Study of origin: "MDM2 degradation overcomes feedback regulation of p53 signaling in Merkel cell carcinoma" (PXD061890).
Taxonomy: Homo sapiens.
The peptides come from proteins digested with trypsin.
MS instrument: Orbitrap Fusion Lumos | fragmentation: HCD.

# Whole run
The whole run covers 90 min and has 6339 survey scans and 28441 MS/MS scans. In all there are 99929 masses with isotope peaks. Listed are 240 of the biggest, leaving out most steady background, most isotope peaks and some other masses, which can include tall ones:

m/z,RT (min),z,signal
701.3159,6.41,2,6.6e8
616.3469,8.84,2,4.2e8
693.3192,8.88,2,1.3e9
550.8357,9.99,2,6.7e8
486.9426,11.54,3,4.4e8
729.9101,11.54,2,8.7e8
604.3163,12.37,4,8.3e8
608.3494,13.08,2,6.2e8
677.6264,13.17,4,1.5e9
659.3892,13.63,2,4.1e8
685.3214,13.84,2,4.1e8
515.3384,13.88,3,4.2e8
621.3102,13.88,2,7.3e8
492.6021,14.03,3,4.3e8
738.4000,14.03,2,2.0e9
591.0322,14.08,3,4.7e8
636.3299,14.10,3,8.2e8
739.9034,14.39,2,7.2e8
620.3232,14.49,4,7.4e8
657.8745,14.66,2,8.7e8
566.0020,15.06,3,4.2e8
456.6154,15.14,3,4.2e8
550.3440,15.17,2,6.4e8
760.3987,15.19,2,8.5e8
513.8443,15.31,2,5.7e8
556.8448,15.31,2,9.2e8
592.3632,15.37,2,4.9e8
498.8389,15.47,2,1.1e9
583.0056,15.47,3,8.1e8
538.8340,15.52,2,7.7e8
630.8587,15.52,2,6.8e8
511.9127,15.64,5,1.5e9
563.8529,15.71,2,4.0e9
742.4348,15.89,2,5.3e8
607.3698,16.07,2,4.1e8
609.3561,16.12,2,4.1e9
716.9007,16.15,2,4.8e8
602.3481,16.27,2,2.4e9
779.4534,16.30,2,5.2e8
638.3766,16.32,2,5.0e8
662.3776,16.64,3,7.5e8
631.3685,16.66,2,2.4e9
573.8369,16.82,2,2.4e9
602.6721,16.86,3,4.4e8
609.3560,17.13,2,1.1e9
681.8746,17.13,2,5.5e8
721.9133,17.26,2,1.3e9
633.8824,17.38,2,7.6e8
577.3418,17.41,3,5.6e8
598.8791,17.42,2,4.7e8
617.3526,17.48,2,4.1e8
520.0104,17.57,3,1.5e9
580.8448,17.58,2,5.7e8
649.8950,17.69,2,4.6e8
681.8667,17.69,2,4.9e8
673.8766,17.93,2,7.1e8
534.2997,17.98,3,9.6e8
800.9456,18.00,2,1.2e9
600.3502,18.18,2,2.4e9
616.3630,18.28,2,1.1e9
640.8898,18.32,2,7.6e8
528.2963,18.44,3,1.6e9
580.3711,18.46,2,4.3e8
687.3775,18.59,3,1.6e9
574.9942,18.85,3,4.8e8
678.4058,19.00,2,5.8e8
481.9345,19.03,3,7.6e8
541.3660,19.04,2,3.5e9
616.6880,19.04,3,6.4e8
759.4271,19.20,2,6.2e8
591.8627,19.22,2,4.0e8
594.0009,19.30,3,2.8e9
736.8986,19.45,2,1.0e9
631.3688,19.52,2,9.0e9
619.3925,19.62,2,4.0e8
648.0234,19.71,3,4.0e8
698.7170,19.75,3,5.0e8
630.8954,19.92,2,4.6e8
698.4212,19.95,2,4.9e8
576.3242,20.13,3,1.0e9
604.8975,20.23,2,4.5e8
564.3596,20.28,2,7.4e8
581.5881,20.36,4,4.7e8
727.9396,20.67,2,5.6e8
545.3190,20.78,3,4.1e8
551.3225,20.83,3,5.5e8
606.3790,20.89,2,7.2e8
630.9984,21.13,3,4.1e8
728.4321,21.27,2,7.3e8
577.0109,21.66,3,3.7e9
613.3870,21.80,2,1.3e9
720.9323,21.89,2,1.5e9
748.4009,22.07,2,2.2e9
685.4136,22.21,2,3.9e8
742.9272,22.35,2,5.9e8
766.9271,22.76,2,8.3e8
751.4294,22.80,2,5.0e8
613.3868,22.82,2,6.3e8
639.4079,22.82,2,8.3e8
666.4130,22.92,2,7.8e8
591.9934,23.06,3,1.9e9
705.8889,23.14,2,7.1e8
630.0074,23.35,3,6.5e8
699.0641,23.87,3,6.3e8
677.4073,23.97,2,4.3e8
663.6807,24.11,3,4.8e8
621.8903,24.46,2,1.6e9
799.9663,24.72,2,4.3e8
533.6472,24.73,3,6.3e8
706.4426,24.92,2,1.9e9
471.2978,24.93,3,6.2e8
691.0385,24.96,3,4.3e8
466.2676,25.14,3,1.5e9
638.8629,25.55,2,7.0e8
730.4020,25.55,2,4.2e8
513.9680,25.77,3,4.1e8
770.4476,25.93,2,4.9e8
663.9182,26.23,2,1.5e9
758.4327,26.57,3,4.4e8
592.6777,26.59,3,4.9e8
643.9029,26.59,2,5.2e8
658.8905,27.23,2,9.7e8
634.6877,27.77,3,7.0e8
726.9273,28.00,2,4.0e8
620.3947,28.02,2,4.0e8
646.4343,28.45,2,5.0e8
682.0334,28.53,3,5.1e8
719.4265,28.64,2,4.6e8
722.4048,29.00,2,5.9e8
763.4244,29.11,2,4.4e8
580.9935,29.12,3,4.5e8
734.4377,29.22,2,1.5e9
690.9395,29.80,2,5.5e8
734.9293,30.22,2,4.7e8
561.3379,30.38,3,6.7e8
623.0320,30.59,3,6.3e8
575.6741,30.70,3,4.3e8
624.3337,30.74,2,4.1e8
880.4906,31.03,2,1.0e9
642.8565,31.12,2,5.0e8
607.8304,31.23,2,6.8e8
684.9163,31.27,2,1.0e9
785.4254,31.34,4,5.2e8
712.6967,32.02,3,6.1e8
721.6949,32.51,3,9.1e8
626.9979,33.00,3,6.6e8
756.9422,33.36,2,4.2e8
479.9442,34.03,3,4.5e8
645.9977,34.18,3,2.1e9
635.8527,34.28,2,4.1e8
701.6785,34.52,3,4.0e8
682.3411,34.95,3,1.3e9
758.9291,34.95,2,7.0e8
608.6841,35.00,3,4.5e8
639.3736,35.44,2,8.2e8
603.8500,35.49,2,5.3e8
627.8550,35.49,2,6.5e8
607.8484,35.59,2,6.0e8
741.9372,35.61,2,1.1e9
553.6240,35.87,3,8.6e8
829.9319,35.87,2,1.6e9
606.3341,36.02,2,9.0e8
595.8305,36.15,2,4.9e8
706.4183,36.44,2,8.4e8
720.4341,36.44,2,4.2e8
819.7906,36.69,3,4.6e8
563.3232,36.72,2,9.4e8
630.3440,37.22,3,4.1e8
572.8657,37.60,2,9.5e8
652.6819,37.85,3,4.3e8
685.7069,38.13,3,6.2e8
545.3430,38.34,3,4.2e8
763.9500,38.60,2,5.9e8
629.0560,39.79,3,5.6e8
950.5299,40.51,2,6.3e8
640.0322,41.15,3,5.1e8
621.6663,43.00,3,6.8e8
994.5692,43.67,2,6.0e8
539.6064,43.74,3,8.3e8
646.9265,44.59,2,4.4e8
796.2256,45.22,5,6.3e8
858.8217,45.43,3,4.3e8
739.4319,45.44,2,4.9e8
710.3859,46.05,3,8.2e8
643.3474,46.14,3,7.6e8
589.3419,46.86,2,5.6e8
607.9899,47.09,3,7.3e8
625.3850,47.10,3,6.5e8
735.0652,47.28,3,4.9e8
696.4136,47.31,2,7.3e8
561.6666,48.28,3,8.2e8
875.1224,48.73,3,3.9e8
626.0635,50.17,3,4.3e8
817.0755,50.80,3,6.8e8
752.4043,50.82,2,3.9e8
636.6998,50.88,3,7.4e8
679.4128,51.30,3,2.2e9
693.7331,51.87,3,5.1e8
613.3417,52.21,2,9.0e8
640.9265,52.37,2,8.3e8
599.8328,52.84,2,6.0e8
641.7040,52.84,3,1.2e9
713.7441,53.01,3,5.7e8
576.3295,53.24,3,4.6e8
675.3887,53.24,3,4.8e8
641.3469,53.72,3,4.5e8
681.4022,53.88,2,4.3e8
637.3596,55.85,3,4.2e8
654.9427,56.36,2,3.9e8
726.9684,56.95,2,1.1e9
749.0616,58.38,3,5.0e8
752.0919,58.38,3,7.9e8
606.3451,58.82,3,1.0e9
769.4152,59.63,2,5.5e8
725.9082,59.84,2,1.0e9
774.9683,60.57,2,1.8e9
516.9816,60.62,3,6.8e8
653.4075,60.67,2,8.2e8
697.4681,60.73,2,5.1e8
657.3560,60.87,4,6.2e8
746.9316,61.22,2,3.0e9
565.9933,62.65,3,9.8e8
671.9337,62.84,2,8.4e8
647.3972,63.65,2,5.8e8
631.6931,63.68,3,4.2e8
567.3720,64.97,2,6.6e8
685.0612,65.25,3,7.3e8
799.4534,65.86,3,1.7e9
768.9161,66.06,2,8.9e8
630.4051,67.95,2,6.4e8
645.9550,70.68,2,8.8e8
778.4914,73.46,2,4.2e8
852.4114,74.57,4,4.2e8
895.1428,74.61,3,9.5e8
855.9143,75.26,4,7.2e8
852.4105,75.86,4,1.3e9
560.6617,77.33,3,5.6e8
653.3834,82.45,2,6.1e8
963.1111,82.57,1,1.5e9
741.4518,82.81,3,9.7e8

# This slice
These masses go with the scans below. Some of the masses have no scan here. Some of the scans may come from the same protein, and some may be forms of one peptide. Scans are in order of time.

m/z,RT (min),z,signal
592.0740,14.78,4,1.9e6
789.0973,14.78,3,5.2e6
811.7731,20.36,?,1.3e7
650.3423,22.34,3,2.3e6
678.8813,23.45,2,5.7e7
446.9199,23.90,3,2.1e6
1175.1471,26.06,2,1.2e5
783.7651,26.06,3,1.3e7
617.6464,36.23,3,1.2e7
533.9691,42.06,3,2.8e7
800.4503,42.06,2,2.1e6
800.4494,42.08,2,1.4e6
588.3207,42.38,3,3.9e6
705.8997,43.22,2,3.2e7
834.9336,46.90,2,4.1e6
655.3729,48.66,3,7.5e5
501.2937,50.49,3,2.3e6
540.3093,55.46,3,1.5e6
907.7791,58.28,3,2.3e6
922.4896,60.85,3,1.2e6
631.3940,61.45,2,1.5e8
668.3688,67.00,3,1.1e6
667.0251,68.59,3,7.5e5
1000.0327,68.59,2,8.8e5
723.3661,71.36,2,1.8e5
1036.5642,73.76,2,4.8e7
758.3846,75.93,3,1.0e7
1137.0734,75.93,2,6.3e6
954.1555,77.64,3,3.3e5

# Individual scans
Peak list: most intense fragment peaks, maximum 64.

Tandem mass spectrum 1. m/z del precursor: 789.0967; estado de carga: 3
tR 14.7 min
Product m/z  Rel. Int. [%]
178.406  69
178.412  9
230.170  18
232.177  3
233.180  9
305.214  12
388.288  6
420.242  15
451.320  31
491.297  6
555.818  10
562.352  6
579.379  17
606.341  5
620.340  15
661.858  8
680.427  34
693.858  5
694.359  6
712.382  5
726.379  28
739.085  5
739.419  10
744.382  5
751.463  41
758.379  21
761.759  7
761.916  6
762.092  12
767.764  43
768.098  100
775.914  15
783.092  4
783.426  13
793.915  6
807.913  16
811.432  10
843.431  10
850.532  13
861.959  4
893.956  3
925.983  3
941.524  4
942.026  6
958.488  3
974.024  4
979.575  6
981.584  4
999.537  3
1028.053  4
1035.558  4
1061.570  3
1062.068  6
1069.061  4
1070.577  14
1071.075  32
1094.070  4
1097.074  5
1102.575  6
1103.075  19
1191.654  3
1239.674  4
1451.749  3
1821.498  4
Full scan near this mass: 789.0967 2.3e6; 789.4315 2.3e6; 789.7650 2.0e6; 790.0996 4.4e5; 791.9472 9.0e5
Matched peaks: y1 +K(tmtpro) 451.320; y2 +Q 579.379; y3 +T 680.427; y4 +A 751.463; y5 +V 850.532; y6 +E 979.575; b1 +(tmtpro)-D 420.242; b3 +K(tmtpro)E 981.584; b3^2 491.297; b4^2 +E 555.818; b5 +E 1239.674; b5^2 620.340; b6^2 +M(ox) 693.858; b7^2 +E 758.379; b8^2 +V 807.913; b9^2 +A 843.431; b10^2 +T 893.956; y2-NH3 562.352; y8-CH4SO 1191.654; b7-CH4SO 1451.749; prec-CH4SO^3 767.764; prec-H2O^3 783.092; prec-NH3^3 783.426; tag ion 305.214; b6^2 iso1 694.359; prec-CH4SO^3 iso1 768.098
Top hit: (tmtpro)-DK(tmtpro)EEEM(ox)EVATQK(tmtpro) - 99%
Protein: Serine/threonine-protein kinase MRCK beta (CDC42BPB, Q9Y5S2)

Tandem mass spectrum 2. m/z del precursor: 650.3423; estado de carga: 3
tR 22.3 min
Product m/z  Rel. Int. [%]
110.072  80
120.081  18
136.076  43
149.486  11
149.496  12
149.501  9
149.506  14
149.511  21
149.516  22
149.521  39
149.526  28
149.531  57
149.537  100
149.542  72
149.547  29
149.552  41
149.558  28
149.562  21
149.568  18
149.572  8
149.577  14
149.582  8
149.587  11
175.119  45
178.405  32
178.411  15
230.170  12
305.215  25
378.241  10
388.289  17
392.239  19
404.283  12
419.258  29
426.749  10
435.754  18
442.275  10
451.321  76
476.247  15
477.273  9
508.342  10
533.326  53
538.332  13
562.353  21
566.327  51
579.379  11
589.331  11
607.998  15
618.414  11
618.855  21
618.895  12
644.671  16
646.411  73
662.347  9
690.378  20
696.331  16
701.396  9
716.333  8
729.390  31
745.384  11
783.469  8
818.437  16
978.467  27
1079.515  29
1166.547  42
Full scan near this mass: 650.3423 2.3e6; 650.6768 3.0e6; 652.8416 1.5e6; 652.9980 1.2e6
Matched peaks: y1 +R 175.119; y4 +SVD 476.247; y5 +I 589.331; y6 +T 690.378; y7 +Q 818.437; y8 +C(cam) 978.467; y9 +T 1079.515; y10 +S 1166.547; b1 +(tmtpro)-V 404.283; b2 +E 533.326; b3 +L 646.411; b4 +H 783.469; b4^2 392.239; b5^2 +S 435.754; b5-H2O^2 426.749; b6-H2O^2 477.273; a3 618.414; prec-NH3^3 644.671; immonium H 110.072; tag ion 305.215
Top hit: (tmtpro)-VELHSTC(cam)QTISVDR - 99%
Protein: Transcription elongation factor SPT5 (SUPT5H, O00267)

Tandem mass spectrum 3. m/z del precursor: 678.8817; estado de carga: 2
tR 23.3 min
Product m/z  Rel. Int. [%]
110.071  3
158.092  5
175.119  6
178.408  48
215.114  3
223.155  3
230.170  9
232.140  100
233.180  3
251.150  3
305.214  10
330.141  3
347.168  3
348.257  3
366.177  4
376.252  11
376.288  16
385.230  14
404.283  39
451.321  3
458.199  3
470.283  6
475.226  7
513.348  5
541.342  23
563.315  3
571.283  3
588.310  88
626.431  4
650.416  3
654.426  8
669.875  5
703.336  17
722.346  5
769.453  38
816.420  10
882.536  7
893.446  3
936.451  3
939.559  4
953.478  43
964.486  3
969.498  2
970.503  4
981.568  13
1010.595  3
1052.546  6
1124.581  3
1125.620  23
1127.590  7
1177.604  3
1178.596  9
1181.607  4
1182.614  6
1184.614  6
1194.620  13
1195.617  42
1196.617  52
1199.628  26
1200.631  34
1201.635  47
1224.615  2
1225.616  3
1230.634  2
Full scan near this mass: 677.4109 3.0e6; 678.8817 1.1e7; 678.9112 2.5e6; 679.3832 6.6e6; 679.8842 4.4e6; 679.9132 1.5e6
Matched peaks: y1 +R 175.119; y2 +G 232.140; y3 +D 347.168; y5 +GA 475.226; y6 +I 588.310; y7 +D 703.336; y8 +I 816.420; y9 +H 953.478; b1 +(tmtpro)-V 404.283; b2 +H 541.342; b3 +I 654.426; b4 +D 769.453; b5 +I 882.536; b6 +G 939.559; b6^2 470.283; b7 +A 1010.595; b8 +D 1125.620; b8^2 563.315; y1-NH3 158.092; y2-NH3 215.114; y3-NH3 330.141; y5-NH3 458.199; y6-NH3 571.283; y9-NH3 936.451; a1 376.288; a2 513.348; a3 626.431; prec-H2O^2 669.875; int(HI-CO) 223.155; int(HI) 251.150; int(HID) 366.177; immonium H 110.071; tag ion 305.214
Top hit: (tmtpro)-VHIDIGADGR - 99%
Protein: Heterogeneous nuclear ribonucleoprotein H3 (HNRNPH3, P31942)

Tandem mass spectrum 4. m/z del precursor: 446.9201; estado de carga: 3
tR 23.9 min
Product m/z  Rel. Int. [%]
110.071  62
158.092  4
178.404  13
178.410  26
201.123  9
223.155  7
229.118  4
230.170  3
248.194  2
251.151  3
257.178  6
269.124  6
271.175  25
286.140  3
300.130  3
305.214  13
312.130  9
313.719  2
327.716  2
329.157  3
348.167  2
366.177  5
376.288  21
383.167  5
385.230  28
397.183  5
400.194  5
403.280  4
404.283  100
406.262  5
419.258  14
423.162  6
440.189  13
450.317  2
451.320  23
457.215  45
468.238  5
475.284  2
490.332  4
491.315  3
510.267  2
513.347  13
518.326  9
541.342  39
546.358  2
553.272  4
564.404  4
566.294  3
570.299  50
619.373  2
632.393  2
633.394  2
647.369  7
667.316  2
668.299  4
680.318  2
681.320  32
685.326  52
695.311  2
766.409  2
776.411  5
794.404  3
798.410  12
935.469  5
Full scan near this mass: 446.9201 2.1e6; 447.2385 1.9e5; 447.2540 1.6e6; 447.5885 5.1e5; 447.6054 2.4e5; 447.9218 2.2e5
Compared with scan 3, the neutral mass is about 18.01 Da lighter. The peaks in common include scan 3's b1 and b2. Moved by the same mass: scan 3's y3 to 329.157, y5 to 457.215, y6 to 570.299, y7 to 685.326, y8 to 798.410.
Matched peaks: y3 +D(-h2o)GR 329.157; y4 +A 400.194; y5 +G 457.215; y6 +I 570.299; y7 +D 685.326; y8 +I 798.410; y9 +H 935.469; y9^2 468.238; b1 +(tmtpro)-V 404.283; b2 +H 541.342; b2^2 271.175; b3^2 +I 327.716; b4^2 +D 385.230; y1-NH3 158.092; y3-NH3 312.130; y4-NH3 383.167; y5-NH3 440.189; y6-NH3 553.272; y7-H2O 667.316; y7-NH3 668.299; a1 376.288; a2 513.347; int(ID-CO) 201.123; int(HI-CO) 223.155; int(ID) 229.118; int(HI) 251.151; int(DIG) 286.140; int(HID) 366.177; immonium H 110.071; tag ion 305.214
Top hit: (tmtpro)-VHIDIGAD(-h2o)GR - 85%
Protein: Heterogeneous nuclear ribonucleoprotein H3 (HNRNPH3, P31942)

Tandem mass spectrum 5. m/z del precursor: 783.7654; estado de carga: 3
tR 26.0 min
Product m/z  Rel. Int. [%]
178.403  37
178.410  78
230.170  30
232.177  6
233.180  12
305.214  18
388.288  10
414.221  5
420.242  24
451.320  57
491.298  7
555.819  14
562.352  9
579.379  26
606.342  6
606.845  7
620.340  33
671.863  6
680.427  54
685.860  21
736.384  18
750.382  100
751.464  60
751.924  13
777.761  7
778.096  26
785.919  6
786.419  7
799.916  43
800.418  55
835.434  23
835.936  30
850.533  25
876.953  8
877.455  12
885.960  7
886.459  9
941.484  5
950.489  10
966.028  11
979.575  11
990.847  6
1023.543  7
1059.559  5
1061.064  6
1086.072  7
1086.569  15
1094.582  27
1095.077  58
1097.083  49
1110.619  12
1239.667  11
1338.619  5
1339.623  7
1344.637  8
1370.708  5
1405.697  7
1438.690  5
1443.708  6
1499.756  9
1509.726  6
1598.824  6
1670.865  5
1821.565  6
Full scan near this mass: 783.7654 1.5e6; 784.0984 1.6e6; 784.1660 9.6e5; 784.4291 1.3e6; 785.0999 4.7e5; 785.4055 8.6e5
Relative to scan 1, the neutral mass is about 15.99 Da lighter. The peaks in common include scan 1's b5, b5^2, y1, y2, y3, y4, y5 and y6. Moved by the same mass, divided by the ion's charge: scan 1's b6^2 to 685.860, b7^2 to 750.382, b8^2 to 799.916, b9^2 to 835.434, b10^2 to 885.960.
Matched peaks: y1 +K(tmtpro) 451.320; y2 +Q 579.379; y3 +T 680.427; y4 +A 751.464; y5 +V 850.533; y6 +E 979.575; b1 +(tmtpro)-D 420.242; b3^2 +K(tmtpro)E 491.298; b4^2 +E 555.819; b5 +E 1239.667; b5^2 620.340; b6 +M 1370.708; b6^2 685.860; b7 +E 1499.756; b7^2 750.382; b8 +V 1598.824; b8^2 799.916; b9^2 +A 835.434; b10^2 +T 885.960; y2-NH3 562.352; b10-H2O^2 876.953; prec-H2O^3 777.761; prec-NH3^3 778.096; tag ion 305.214; b8^2 iso1 800.418; b9^2 iso1 835.936; b10-H2O^2 iso1 877.455; b10^2 iso1 886.459
Top hit: (tmtpro)-DK(tmtpro)EEEMEVATQK(tmtpro) - 99%
Protein: Serine/threonine-protein kinase MRCK beta (CDC42BPB, Q9Y5S2)

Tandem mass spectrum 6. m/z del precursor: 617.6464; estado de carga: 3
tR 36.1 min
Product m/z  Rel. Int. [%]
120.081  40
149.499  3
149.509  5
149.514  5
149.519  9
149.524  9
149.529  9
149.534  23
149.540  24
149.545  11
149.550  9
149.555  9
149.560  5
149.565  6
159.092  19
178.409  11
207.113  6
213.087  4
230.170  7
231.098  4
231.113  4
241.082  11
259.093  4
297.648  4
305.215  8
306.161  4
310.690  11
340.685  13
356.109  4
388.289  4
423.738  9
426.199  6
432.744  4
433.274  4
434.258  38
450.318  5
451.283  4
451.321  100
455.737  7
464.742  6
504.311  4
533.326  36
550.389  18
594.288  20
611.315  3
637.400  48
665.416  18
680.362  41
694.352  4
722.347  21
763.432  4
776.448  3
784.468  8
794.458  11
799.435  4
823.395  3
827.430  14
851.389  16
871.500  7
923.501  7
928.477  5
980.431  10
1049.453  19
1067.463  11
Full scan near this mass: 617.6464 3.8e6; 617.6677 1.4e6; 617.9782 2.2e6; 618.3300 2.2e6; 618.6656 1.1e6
Matched peaks: y1 +K(tmtpro) 451.321; y2 +W 637.400; y3 +F 784.468; y4 +S 871.500; b1 +(tmtpro)-E 434.258; b2 +C(cam) 594.288; b3 +Q 722.347; b4 +E 851.389; b5 +E 980.431; b6 +S 1067.463; y2-NH3^2 310.690; b6-H2O 1049.453; a3 694.352; a4 823.395; int(EE-CO) 231.098; int(EE-H2O) 241.082; int(EE) 259.093; immonium F 120.081; immonium W 159.092; tag ion 305.215
Top hit: (tmtpro)-EC(cam)QEESFWK(tmtpro) - 99%
Protein: OCIA domain-containing protein 2 (OCIAD2, Q56VL3)

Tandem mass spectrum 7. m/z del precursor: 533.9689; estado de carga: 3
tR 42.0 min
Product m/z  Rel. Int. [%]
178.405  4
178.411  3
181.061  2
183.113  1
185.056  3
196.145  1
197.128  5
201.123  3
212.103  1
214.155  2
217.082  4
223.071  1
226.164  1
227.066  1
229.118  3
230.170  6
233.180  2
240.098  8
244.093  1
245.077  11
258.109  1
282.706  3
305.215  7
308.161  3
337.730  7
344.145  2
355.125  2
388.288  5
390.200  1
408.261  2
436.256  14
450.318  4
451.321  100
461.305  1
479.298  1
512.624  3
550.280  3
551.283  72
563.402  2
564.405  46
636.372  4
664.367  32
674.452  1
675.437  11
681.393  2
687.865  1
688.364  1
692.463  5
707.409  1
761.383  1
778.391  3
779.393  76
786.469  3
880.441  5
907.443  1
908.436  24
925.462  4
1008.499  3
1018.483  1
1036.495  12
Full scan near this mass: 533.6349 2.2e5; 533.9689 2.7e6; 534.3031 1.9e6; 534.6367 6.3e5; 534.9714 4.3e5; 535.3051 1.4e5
Matched peaks: y1 +K(tmtpro) 451.321; y1^2 226.164; y2 +L 564.405; y2^2 282.706; y3 +Q 692.463; b1 +(tmtpro)-M 436.256; b2 +D 551.283; b3 +L 664.367; b4 +D 779.393; b5 +E 908.436; b6 +Q 1036.495; y3-H2O 674.452; y3-NH3 675.437; b4-H2O 761.383; b6-H2O 1018.483; a1 408.261; a3 636.372; a5 880.441; a6 1008.499; int(DL-CO) 201.123; int(DE-CO) 217.082; int(DE-H2O) 227.066; int(DL) 229.118; int(EQ-H2O) 240.098; int(DE) 245.077; int(EQ) 258.109; int(DLD) 344.145; tag ion 305.215
Top hit: (tmtpro)-MDLDEQLK(tmtpro) - 99%
Protein: Transcription elongation factor SPT5 (SUPT5H, O00267)

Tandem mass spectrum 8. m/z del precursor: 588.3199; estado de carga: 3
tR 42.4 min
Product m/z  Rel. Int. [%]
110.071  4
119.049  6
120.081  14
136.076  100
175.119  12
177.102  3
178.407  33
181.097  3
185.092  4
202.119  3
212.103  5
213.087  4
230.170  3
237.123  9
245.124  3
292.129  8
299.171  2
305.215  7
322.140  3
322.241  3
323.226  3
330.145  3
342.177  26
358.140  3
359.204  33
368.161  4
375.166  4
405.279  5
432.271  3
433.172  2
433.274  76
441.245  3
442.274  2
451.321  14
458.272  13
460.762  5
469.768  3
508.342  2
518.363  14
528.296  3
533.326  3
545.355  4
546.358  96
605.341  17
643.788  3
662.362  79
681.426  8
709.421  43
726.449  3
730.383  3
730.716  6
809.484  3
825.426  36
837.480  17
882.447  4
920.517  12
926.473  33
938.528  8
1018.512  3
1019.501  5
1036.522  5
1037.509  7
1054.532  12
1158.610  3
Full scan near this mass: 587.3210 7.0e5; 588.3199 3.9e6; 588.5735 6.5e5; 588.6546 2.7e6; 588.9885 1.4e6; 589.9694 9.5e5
Matched peaks: y1 +R 175.119; y3 +PS 359.204; y4 +V 458.272; y5 +F 605.341; y6 +G 662.362; y7 +Y 825.426; y8 +T 926.473; y9 +Q 1054.532; b1 +(tmtpro)-Q 433.274; b2 +I 546.358; b3 +Y 709.421; b4 +Q 837.480; b5 +T 938.528; b7 +YG 1158.610; y2-NH3 245.124; y3-NH3 342.177; y4-NH3 441.245; y9-H2O 1036.522; y9-NH3 1037.509; b5-H2O 920.517; a1 405.279; a2 518.363; a3 681.426; a4 809.484; int(PS) 185.092; int(YQ) 292.129; int(TYG) 322.140; int(YGF) 368.161; immonium F 120.081; immonium Y 136.076; tag ion 305.215
Top hit: (tmtpro)-QIYQTYGFVPSR - 99%
Protein: Heat shock 70 kDa protein 13 (HSPA13, P48723)

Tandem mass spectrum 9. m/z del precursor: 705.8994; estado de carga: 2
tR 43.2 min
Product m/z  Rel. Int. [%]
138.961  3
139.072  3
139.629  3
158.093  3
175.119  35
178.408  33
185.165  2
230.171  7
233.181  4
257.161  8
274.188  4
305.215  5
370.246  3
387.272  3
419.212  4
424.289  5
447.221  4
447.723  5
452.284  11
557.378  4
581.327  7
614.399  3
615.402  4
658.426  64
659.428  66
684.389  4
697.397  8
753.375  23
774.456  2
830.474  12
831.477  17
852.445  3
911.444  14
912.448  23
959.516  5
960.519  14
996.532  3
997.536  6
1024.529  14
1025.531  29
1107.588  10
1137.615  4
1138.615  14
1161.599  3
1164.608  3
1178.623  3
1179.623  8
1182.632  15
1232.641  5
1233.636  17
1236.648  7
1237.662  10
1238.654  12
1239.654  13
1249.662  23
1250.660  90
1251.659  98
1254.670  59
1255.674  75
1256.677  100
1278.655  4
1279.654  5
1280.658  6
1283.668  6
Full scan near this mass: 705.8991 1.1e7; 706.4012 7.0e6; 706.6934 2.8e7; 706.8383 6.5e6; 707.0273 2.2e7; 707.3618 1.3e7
Matched peaks: y1 +R 175.119; y2 +V 274.188; y3 +I 387.272; y5 +GL 557.378; y6 +T 658.426; y8 +GD 830.474; y9 +E 959.516; b1 +(tmtpro)-F 452.284; b2 +E 581.327; b4 +GD 753.375; b6 +TG 911.444; b7 +L 1024.529; b8 +I 1137.615; y1-NH3 158.093; y2-NH3 257.161; y3-NH3 370.246; a1 424.289; a7 996.532; tag ion 305.215
Top hit: (tmtpro)-FEGDTGLIVR - 99%
Protein: Transcription elongation factor SPT5 (SUPT5H, O00267)

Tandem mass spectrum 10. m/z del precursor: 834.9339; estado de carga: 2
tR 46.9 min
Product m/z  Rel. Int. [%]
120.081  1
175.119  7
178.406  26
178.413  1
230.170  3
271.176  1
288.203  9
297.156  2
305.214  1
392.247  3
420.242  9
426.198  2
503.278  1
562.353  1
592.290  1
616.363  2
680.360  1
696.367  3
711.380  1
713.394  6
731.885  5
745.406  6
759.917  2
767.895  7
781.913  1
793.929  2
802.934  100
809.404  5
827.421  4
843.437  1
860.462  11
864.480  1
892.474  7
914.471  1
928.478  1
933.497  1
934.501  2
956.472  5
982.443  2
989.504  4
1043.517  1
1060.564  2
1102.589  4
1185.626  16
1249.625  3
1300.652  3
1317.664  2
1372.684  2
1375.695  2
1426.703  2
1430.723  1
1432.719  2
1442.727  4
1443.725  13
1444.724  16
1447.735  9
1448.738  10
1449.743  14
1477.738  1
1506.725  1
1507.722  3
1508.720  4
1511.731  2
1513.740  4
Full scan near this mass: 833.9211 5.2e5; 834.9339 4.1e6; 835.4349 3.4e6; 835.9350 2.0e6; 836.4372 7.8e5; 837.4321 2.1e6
Matched peaks: y1 +R 175.119; y2 +L 288.203; y6 713.394; y7 +F 860.462; y8 +E 989.504; y9 +L 1102.589; y10 +M(ox) 1249.625; b1 +(tmtpro)-D 420.242; b3 +M(ox)L 680.360; b4 +E 809.404; b5 +F 956.472; y2-NH3 271.176; y6-NH3 696.367; y7-NH3 843.437; y10-CH4SO 1185.626; b2-CH4SO 503.278; b3-CH4SO 616.363; b4-CH4SO 745.406; b5-CH4SO 892.474; b7-CH4SO 1060.564; b9-CH4SO 1317.664; a1 392.247; a5 928.478; prec-CH4SO^2 802.934; immonium F 120.081; tag ion 305.214
Top hit: (tmtpro)-DM(ox)LEFPAQELR - 99%
Protein: Transcription elongation factor SPT5 (SUPT5H, O00267)

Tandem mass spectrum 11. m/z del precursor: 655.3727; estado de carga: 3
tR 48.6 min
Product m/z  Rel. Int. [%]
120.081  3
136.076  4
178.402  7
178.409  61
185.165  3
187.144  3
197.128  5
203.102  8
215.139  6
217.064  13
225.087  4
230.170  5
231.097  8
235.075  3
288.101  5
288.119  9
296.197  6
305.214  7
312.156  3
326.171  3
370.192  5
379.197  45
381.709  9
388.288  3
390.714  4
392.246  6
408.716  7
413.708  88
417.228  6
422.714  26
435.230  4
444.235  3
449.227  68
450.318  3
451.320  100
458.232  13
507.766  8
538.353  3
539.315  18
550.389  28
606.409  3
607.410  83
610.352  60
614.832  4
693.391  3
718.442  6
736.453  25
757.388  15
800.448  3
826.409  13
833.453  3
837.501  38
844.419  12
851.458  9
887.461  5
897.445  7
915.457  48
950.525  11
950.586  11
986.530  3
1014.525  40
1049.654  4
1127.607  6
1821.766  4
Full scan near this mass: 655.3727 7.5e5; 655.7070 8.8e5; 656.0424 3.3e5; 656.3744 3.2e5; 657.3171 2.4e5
Matched peaks: y1 +K(tmtpro) 451.320; y2 +V 550.389; y3 +G 607.410; y4 +E 736.453; y5 +T 837.501; y6 +I 950.586; y7 +V 1049.654; b1 +(tmtpro)-S 392.246; b2 +F 539.315; b3 +A 610.352; b4 +M(ox) 757.388; b5 +S 844.419; b6 +A 915.457; b7 +V 1014.525; b8 +I 1127.607; y4-H2O 718.442; b4-CH4SO 693.391; b5-H2O 826.409; b6-CH4SO 851.458; b6-H2O 897.445; b7-CH4SO 950.525; a6 887.461; a7 986.530; int(IT-CO) 187.144; int(IT-H2O) 197.128; int(TE-CO) 203.102; int(IT) 215.139; int(M(ox)S-H2O) 217.064; int(TE) 231.097; int(M(ox)S) 235.075; int(TEG) 288.119; immonium F 120.081; tag ion 305.214
Top hit: (tmtpro)-SFAM(ox)SAVITEGVK(tmtpro) - 99%
Protein: Transcription elongation factor SPT5 (SUPT5H, O00267)

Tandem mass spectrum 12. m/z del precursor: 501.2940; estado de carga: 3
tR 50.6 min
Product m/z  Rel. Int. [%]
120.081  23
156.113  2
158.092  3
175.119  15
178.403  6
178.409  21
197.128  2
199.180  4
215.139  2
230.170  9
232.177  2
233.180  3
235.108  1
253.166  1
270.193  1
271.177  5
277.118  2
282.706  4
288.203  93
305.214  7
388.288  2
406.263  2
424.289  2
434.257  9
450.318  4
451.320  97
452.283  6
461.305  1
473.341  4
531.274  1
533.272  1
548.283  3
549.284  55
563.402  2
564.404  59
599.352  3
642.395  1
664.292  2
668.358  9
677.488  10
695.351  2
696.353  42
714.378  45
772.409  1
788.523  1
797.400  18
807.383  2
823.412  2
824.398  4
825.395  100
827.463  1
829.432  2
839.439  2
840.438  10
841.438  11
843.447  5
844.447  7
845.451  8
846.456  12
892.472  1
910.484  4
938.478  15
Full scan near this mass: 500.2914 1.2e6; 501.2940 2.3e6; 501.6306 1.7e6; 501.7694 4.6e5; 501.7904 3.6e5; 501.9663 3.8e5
Matched peaks: y1 +K(tmtpro) 451.320; y2 +I 564.404; y2^2 282.706; y3 +I 677.488; b1 +(tmtpro)-E 434.257; b2 +D 549.284; b3 +F 696.353; b4 +E 825.395; b5 +I 938.478; y4-H2O 788.523; b2-H2O 531.274; b4-H2O 807.383; a1 406.263; a3 668.358; a4 797.400; a5 910.484; int(FE) 277.118; immonium F 120.081; tag ion 305.214
Top hit: (tmtpro)-EDFEIIK(tmtpro) - 55%; alternatively (tmtpro)-EDFEILK(tmtpro) - 35%
These differ only by I and L, which have the same mass.
Protein: Serine/threonine-protein kinase MRCK beta (CDC42BPB, Q9Y5S2) (or a close relative)

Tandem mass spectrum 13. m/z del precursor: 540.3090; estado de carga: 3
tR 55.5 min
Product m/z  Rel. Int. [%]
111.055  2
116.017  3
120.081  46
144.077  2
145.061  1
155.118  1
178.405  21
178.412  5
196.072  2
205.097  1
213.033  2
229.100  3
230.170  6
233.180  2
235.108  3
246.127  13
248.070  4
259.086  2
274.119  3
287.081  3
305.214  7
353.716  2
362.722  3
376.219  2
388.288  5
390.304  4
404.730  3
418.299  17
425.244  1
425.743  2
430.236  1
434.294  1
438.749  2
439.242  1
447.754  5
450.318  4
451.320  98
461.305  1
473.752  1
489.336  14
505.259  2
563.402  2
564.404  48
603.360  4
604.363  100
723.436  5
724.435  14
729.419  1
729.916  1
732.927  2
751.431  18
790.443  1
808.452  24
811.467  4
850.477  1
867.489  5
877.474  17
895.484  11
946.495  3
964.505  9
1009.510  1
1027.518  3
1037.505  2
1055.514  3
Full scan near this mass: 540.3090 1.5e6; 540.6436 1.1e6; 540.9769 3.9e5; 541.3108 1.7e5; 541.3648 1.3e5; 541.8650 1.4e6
Matched peaks: y1 +K(tmtpro) 451.320; y2 +L 564.404; y3 +C(cam) 724.435; y3^2 362.722; y4 +S 811.467; b1 +(tmtpro)-L 418.299; b2 +A 489.336; b3 +D 604.363; b4 +F 751.431; b5 +G 808.452; b6 +S 895.484; b7 +C(cam) 1055.514; y1-NH3 434.294; y5-H2O 850.477; y5-H2O^2 425.743; b5-H2O 790.443; b6-H2O 877.474; b7-H2O 1037.505; a1 390.304; a4 723.436; a6 867.489; a7 1027.518; int(GS) 145.061; int(FG) 205.097; int(SC(cam)) 248.070; immonium F 120.081; tag ion 305.214
Top hit: (tmtpro)-LADFGSC(cam)LK(tmtpro) - 99%
Protein: Serine/threonine-protein kinase MRCK beta (CDC42BPB, Q9Y5S2) (or a close relative)

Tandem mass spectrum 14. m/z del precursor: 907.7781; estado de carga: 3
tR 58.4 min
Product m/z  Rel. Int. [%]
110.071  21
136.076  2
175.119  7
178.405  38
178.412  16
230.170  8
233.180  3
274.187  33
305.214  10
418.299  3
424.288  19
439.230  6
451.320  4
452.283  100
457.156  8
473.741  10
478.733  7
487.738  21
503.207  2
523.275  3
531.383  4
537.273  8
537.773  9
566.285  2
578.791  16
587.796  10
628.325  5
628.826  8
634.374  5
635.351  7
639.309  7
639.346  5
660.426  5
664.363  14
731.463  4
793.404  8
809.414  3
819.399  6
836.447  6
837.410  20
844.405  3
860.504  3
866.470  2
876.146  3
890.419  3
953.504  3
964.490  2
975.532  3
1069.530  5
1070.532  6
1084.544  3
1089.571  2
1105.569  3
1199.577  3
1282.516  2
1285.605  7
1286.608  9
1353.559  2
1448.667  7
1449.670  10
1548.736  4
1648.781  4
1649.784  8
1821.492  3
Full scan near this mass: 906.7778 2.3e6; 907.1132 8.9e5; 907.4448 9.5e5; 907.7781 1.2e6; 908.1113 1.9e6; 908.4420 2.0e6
Matched peaks: y1 +R 175.119; y2 +V 274.187; y5 +VFD 635.351; y9 1069.530; y11 +SE 1285.605; y12 +Y 1448.667; y14 +TV 1648.781; b3 +(tmtpro)-SC(cam)S 639.309; b5 +PT 837.410; b6^2 +H 487.738; b7^2 +V 537.273; b8^2 +T 587.796; b5-H2O 819.399; b6-H2O^2 478.733; b8-H2O^2 578.791; b9-H2O^2 628.325; a5 809.414; int(THVT) 439.230; immonium H 110.071; immonium Y 136.076; tag ion 305.214; b7^2 iso1 537.773; y9 iso1 1070.532; y11 iso1 1286.608; y12 iso1 1449.670
Top hit: (tmtpro)-SC(cam)SPTHVTVYSEYGVDVFDVR - 99%
Protein: Serine/threonine-protein kinase MRCK beta (CDC42BPB, Q9Y5S2)

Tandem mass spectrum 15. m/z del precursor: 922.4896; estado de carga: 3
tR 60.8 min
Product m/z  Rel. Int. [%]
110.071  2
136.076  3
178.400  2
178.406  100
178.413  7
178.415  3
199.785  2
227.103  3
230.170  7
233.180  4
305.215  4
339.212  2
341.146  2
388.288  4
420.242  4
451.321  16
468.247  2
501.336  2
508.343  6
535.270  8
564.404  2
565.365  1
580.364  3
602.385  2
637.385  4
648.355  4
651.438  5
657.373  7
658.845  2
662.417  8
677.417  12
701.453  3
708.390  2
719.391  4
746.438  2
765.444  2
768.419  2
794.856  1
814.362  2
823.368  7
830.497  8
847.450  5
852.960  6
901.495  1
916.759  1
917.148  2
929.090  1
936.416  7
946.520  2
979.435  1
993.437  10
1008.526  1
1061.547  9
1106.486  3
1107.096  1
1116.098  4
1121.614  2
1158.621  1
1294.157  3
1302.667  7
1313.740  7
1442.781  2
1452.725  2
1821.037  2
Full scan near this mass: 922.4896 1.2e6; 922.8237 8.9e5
Matched peaks: nothing assigned
Top hit: no reliable match

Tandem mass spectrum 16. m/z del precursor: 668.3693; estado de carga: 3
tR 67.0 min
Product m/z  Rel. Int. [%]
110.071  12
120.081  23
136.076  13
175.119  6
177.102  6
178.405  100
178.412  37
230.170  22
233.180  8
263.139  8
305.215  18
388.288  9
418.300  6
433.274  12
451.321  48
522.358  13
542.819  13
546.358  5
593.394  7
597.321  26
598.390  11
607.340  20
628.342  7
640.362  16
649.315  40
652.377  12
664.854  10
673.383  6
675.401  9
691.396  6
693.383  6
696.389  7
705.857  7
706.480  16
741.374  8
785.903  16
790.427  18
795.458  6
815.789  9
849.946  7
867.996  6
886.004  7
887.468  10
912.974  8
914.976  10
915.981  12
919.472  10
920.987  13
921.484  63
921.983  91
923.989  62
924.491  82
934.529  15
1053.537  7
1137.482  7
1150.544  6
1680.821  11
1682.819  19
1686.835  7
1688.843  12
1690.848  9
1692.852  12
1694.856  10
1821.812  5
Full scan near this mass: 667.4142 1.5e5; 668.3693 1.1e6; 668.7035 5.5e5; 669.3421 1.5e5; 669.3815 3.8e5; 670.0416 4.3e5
Matched peaks: y1 +K(tmtpro) 451.321; y2 +A 522.358; y3 +A 593.394; y4 +L 706.480; y7^2 +LQD(na) 542.819; y8^2 +E 607.340; y9^2 +D 664.854; b1 +(tmtpro)-Q 433.274; b2 +L 546.358; b3 +E 675.401; b4 +D 790.427; b5 +E 919.472; tag ion 305.215
Top hit: (tmtpro)-QLEDELQDLAAK(tmtpro) plus a sodium ion in place of a proton (+21.982 Da), site not determined - 90%
Protein: Serine/threonine-protein kinase MRCK beta (CDC42BPB, Q9Y5S2)

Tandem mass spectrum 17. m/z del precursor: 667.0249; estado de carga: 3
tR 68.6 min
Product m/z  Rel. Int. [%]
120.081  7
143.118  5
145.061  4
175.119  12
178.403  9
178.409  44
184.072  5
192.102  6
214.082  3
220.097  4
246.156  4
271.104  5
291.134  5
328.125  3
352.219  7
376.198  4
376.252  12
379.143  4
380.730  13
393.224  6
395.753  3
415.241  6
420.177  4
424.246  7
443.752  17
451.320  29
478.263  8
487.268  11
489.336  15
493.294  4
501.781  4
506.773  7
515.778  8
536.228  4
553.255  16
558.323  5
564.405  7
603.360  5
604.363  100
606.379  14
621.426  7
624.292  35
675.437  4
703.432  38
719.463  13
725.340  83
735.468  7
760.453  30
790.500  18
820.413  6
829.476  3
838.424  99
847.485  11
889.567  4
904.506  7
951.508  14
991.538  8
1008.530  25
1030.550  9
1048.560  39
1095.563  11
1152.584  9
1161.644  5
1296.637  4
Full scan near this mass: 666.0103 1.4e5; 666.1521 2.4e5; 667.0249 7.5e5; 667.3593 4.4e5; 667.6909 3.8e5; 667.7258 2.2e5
Matched peaks: y1 +R 175.119; y2 +A 246.156; y3 +F 393.224; y4 +C(cam) 553.255; y5 +A 624.292; y6 +T 725.340; y7 +L 838.424; y8 +I 951.508; y9 +G 1008.530; y10 +S 1095.563; y11 +G 1152.584; y13 +GS 1296.637; b1 +(tmtpro)-A 376.252; b2 +L 489.336; b3 +D 604.363; b4 +V 703.432; b5 +G 760.453; b6 +S 847.485; b7 +G 904.506; b8 +S 991.538; b9 +G 1048.560; b10 +I 1161.644; y3-NH3 376.198; y4-NH3 536.228; y7-H2O 820.413; b6-H2O 829.476; b9-H2O 1030.550; a4 675.437; int(GS) 145.061; int(AC(cam)F) 379.143; immonium F 120.081
Top hit: (tmtpro)-ALDVGSGSGILTAC(cam)FAR - 99%
Protein: Protein-L-isoaspartate(D-aspartate) O-methyltransferase (PCMT1, P22061)

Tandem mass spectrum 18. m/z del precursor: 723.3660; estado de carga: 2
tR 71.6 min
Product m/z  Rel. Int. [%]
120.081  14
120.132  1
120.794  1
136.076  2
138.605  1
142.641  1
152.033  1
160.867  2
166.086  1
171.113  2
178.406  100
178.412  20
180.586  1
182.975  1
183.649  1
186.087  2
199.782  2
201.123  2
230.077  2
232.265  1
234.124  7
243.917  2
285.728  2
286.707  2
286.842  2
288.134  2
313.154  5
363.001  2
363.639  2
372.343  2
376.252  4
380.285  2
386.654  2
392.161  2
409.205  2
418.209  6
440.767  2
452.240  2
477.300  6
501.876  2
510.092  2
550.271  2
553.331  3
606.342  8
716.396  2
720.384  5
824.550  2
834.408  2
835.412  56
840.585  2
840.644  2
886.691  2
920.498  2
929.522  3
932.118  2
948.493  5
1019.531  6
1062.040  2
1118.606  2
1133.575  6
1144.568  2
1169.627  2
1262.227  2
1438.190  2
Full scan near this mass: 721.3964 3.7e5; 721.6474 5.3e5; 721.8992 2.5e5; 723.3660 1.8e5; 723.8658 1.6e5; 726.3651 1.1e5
Matched peaks: y1 +F 166.086; y2 +F 313.154; b1 +(tmtpro)-A 376.252; b2 +T 477.300; b3 +E 606.342; b4 +N 720.384; b5 +D 835.412; b6 +I 948.493; b7 +A 1019.531; b8 +N 1133.575; a6 920.498; immonium F 120.081
Top hit: (tmtpro)-ATENDIANFF - 99%
Protein: Heterogeneous nuclear ribonucleoprotein H3 (HNRNPH3, P31942)

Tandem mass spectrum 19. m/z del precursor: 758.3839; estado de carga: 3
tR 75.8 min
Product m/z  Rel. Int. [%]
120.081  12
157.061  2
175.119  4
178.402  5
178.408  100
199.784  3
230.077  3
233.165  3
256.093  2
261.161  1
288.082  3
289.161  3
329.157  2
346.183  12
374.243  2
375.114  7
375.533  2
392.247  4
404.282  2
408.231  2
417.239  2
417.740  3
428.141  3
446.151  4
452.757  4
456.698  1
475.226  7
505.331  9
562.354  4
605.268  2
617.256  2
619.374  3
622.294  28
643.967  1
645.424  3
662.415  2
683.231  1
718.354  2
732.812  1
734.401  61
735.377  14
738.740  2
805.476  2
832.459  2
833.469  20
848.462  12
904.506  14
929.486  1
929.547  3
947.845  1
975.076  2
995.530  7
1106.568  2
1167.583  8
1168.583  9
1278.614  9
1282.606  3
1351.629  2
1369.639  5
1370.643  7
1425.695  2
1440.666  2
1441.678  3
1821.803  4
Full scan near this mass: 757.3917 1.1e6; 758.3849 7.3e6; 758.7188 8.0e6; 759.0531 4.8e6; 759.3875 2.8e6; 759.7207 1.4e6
Matched peaks: y1 +R 175.119; y2 +N 289.161; y3 +G 346.183; y4 +E 475.226; y5 +F 622.294; y6 +I 735.377; y7 +L 848.462; y8 +F 995.530; y10 +GD 1167.583; y11 +D 1282.606; y12 +S 1369.639; y13 +A 1440.666; b1 +(tmtpro)-S 392.247; b2 +L 505.331; b3 +G 562.354; b4 +G 619.374; b5 +D 734.401; b6 +V 833.469; b7 +A 904.506; b9 +SD 1106.568; b11 +GD 1278.614; y3-NH3 329.157; y5-NH3 605.268; y6-NH3 718.354; y12-H2O 1351.629; a6 805.476; int(GGD) 230.077; int(FL-CO) 233.165; int(FL) 261.161; int(DGD) 288.082; int(FLI) 374.243; int(SDGD) 375.114; immonium F 120.081; y10 iso1 1168.583; y12 iso1 1370.643; y13 iso1 1441.678
Top hit: (tmtpro)-SLGGDVASDGDFLIFEGNR - 99%
Protein: Transcription elongation factor SPT5 (SUPT5H, O00267)

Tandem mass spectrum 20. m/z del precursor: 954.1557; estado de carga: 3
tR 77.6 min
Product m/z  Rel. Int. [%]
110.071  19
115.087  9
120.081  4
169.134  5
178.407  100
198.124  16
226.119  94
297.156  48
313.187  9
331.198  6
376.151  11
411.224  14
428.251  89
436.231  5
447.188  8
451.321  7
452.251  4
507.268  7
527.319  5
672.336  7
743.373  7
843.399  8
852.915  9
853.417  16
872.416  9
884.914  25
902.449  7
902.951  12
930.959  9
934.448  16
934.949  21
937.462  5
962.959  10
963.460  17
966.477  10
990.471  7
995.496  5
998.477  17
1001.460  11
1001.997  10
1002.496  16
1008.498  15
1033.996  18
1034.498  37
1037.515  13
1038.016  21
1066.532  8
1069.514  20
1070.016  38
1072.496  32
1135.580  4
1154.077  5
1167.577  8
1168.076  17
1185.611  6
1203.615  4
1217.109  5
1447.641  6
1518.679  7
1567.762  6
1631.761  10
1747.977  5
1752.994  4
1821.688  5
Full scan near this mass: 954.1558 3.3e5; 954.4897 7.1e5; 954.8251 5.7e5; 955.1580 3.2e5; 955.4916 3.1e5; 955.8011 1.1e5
Matched peaks: y3 +QAL 331.198; y4 +P 428.251; y5 +V 527.319; b1 +(tmtpro)-M(ox) 452.251; b3 +GY 672.336; b4 +A 743.373; b5 +E 872.416; b6 +E 1001.460; b7 +A 1072.496; b10 +PYD 1447.641; b11 +A 1518.679; b12 +I 1631.761; b13^2 +H 884.914; b14^2 +V 934.448; b15^2 +G 962.959; b16^2 +A 998.477; b17^2 +A 1033.996; b18^2 +A 1069.514; b20^2 +PV 1167.577; b21^2 +V 1217.109; y3-H2O 313.187; y4-NH3 411.224; y23-NH3^2 1168.076; b6-CH4SO 937.462; b7-CH4SO 1008.498; b12-CH4SO 1567.762; int(PQA) 297.156; int(PYD) 376.151; int(APYD) 447.188; immonium H 110.071; b14^2 iso1 934.949; b15^2 iso1 963.460; b17^2 iso1 1034.498; b18^2 iso1 1070.016
Top hit: (tmtpro)-M(ox)GYAEEAPYDAIHVGAAAPVVPQAL - 99%
Protein: Protein-L-isoaspartate(D-aspartate) O-methyltransferase (PCMT1, P22061)

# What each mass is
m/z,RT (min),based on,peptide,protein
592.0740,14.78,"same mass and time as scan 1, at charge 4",(tmtpro)-DK(tmtpro)EEEM(ox)EVATQK(tmtpro),CDC42BPB
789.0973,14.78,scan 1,(tmtpro)-DK(tmtpro)EEEM(ox)EVATQK(tmtpro),CDC42BPB
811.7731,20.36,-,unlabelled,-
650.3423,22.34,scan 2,(tmtpro)-VELHSTC(cam)QTISVDR,SUPT5H
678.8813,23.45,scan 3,(tmtpro)-VHIDIGADGR,HNRNPH3
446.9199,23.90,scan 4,(tmtpro)-VHIDIGAD(-h2o)GR,HNRNPH3
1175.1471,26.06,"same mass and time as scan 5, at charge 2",(tmtpro)-DK(tmtpro)EEEMEVATQK(tmtpro),CDC42BPB
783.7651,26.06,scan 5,(tmtpro)-DK(tmtpro)EEEMEVATQK(tmtpro),CDC42BPB
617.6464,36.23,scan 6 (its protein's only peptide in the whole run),(tmtpro)-EC(cam)QEESFWK(tmtpro),OCIAD2 (rests on one peptide)
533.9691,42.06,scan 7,(tmtpro)-MDLDEQLK(tmtpro),SUPT5H
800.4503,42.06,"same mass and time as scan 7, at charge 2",(tmtpro)-MDLDEQLK(tmtpro),SUPT5H
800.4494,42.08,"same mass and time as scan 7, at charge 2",(tmtpro)-MDLDEQLK(tmtpro),SUPT5H
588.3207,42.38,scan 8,(tmtpro)-QIYQTYGFVPSR,HSPA13
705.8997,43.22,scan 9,(tmtpro)-FEGDTGLIVR,SUPT5H
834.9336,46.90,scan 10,(tmtpro)-DM(ox)LEFPAQELR,SUPT5H
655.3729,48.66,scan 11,(tmtpro)-SFAM(ox)SAVITEGVK(tmtpro),SUPT5H
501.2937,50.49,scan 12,(tmtpro)-EDFEIIK(tmtpro) (I or L uncertain),CDC42BPB (or a close relative)
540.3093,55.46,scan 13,(tmtpro)-LADFGSC(cam)LK(tmtpro),CDC42BPB (or a close relative)
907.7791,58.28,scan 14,(tmtpro)-SC(cam)SPTHVTVYSEYGVDVFDVR,CDC42BPB
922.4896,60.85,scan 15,unlabelled,-
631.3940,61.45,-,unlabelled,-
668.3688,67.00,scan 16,(tmtpro)-QLEDELQDLAAK(tmtpro) + a sodium ion in place of a proton (+21.982 Da) (site open),CDC42BPB
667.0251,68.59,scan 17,(tmtpro)-ALDVGSGSGILTAC(cam)FAR,PCMT1
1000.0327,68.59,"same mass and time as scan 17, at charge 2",(tmtpro)-ALDVGSGSGILTAC(cam)FAR,PCMT1
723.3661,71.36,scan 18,(tmtpro)-ATENDIANFF,HNRNPH3
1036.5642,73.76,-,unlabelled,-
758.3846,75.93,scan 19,(tmtpro)-SLGGDVASDGDFLIFEGNR,SUPT5H
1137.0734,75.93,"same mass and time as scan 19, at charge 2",(tmtpro)-SLGGDVASDGDFLIFEGNR,SUPT5H
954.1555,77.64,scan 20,(tmtpro)-M(ox)GYAEEAPYDAIHVGAAAPVVPQAL,PCMT1

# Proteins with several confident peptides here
- Scans 1, 5, 12, 13, 14 and 16: 5 peptides of Serine/threonine-protein kinase MRCK beta (CDC42BPB, Q9Y5S2). These scans cover residues 74-80, 216-224, 600-611, 796-807 and 1470-1490 of its 1711 residues. 2 of the peptides could also come from a close relative.
- Scans 2, 7, 9, 10, 11 and 19: 6 peptides of Transcription elongation factor SPT5 (SUPT5H, O00267). These scans cover residues 347-365, 375-387, 459-469, 485-494, 734-747 and 1067-1074 of its 1087 residues.
- Scans 3, 4 and 18: 2 peptides of Heterogeneous nuclear ribonucleoprotein H3 (HNRNPH3, P31942). These scans cover residues 206-215 and 223-232 of its 346 residues.
- Scans 17 and 20: 2 peptides of Protein-L-isoaspartate(D-aspartate) O-methyltransferase (PCMT1, P22061). These scans cover residues 82-98 and 145-169 of its 227 residues.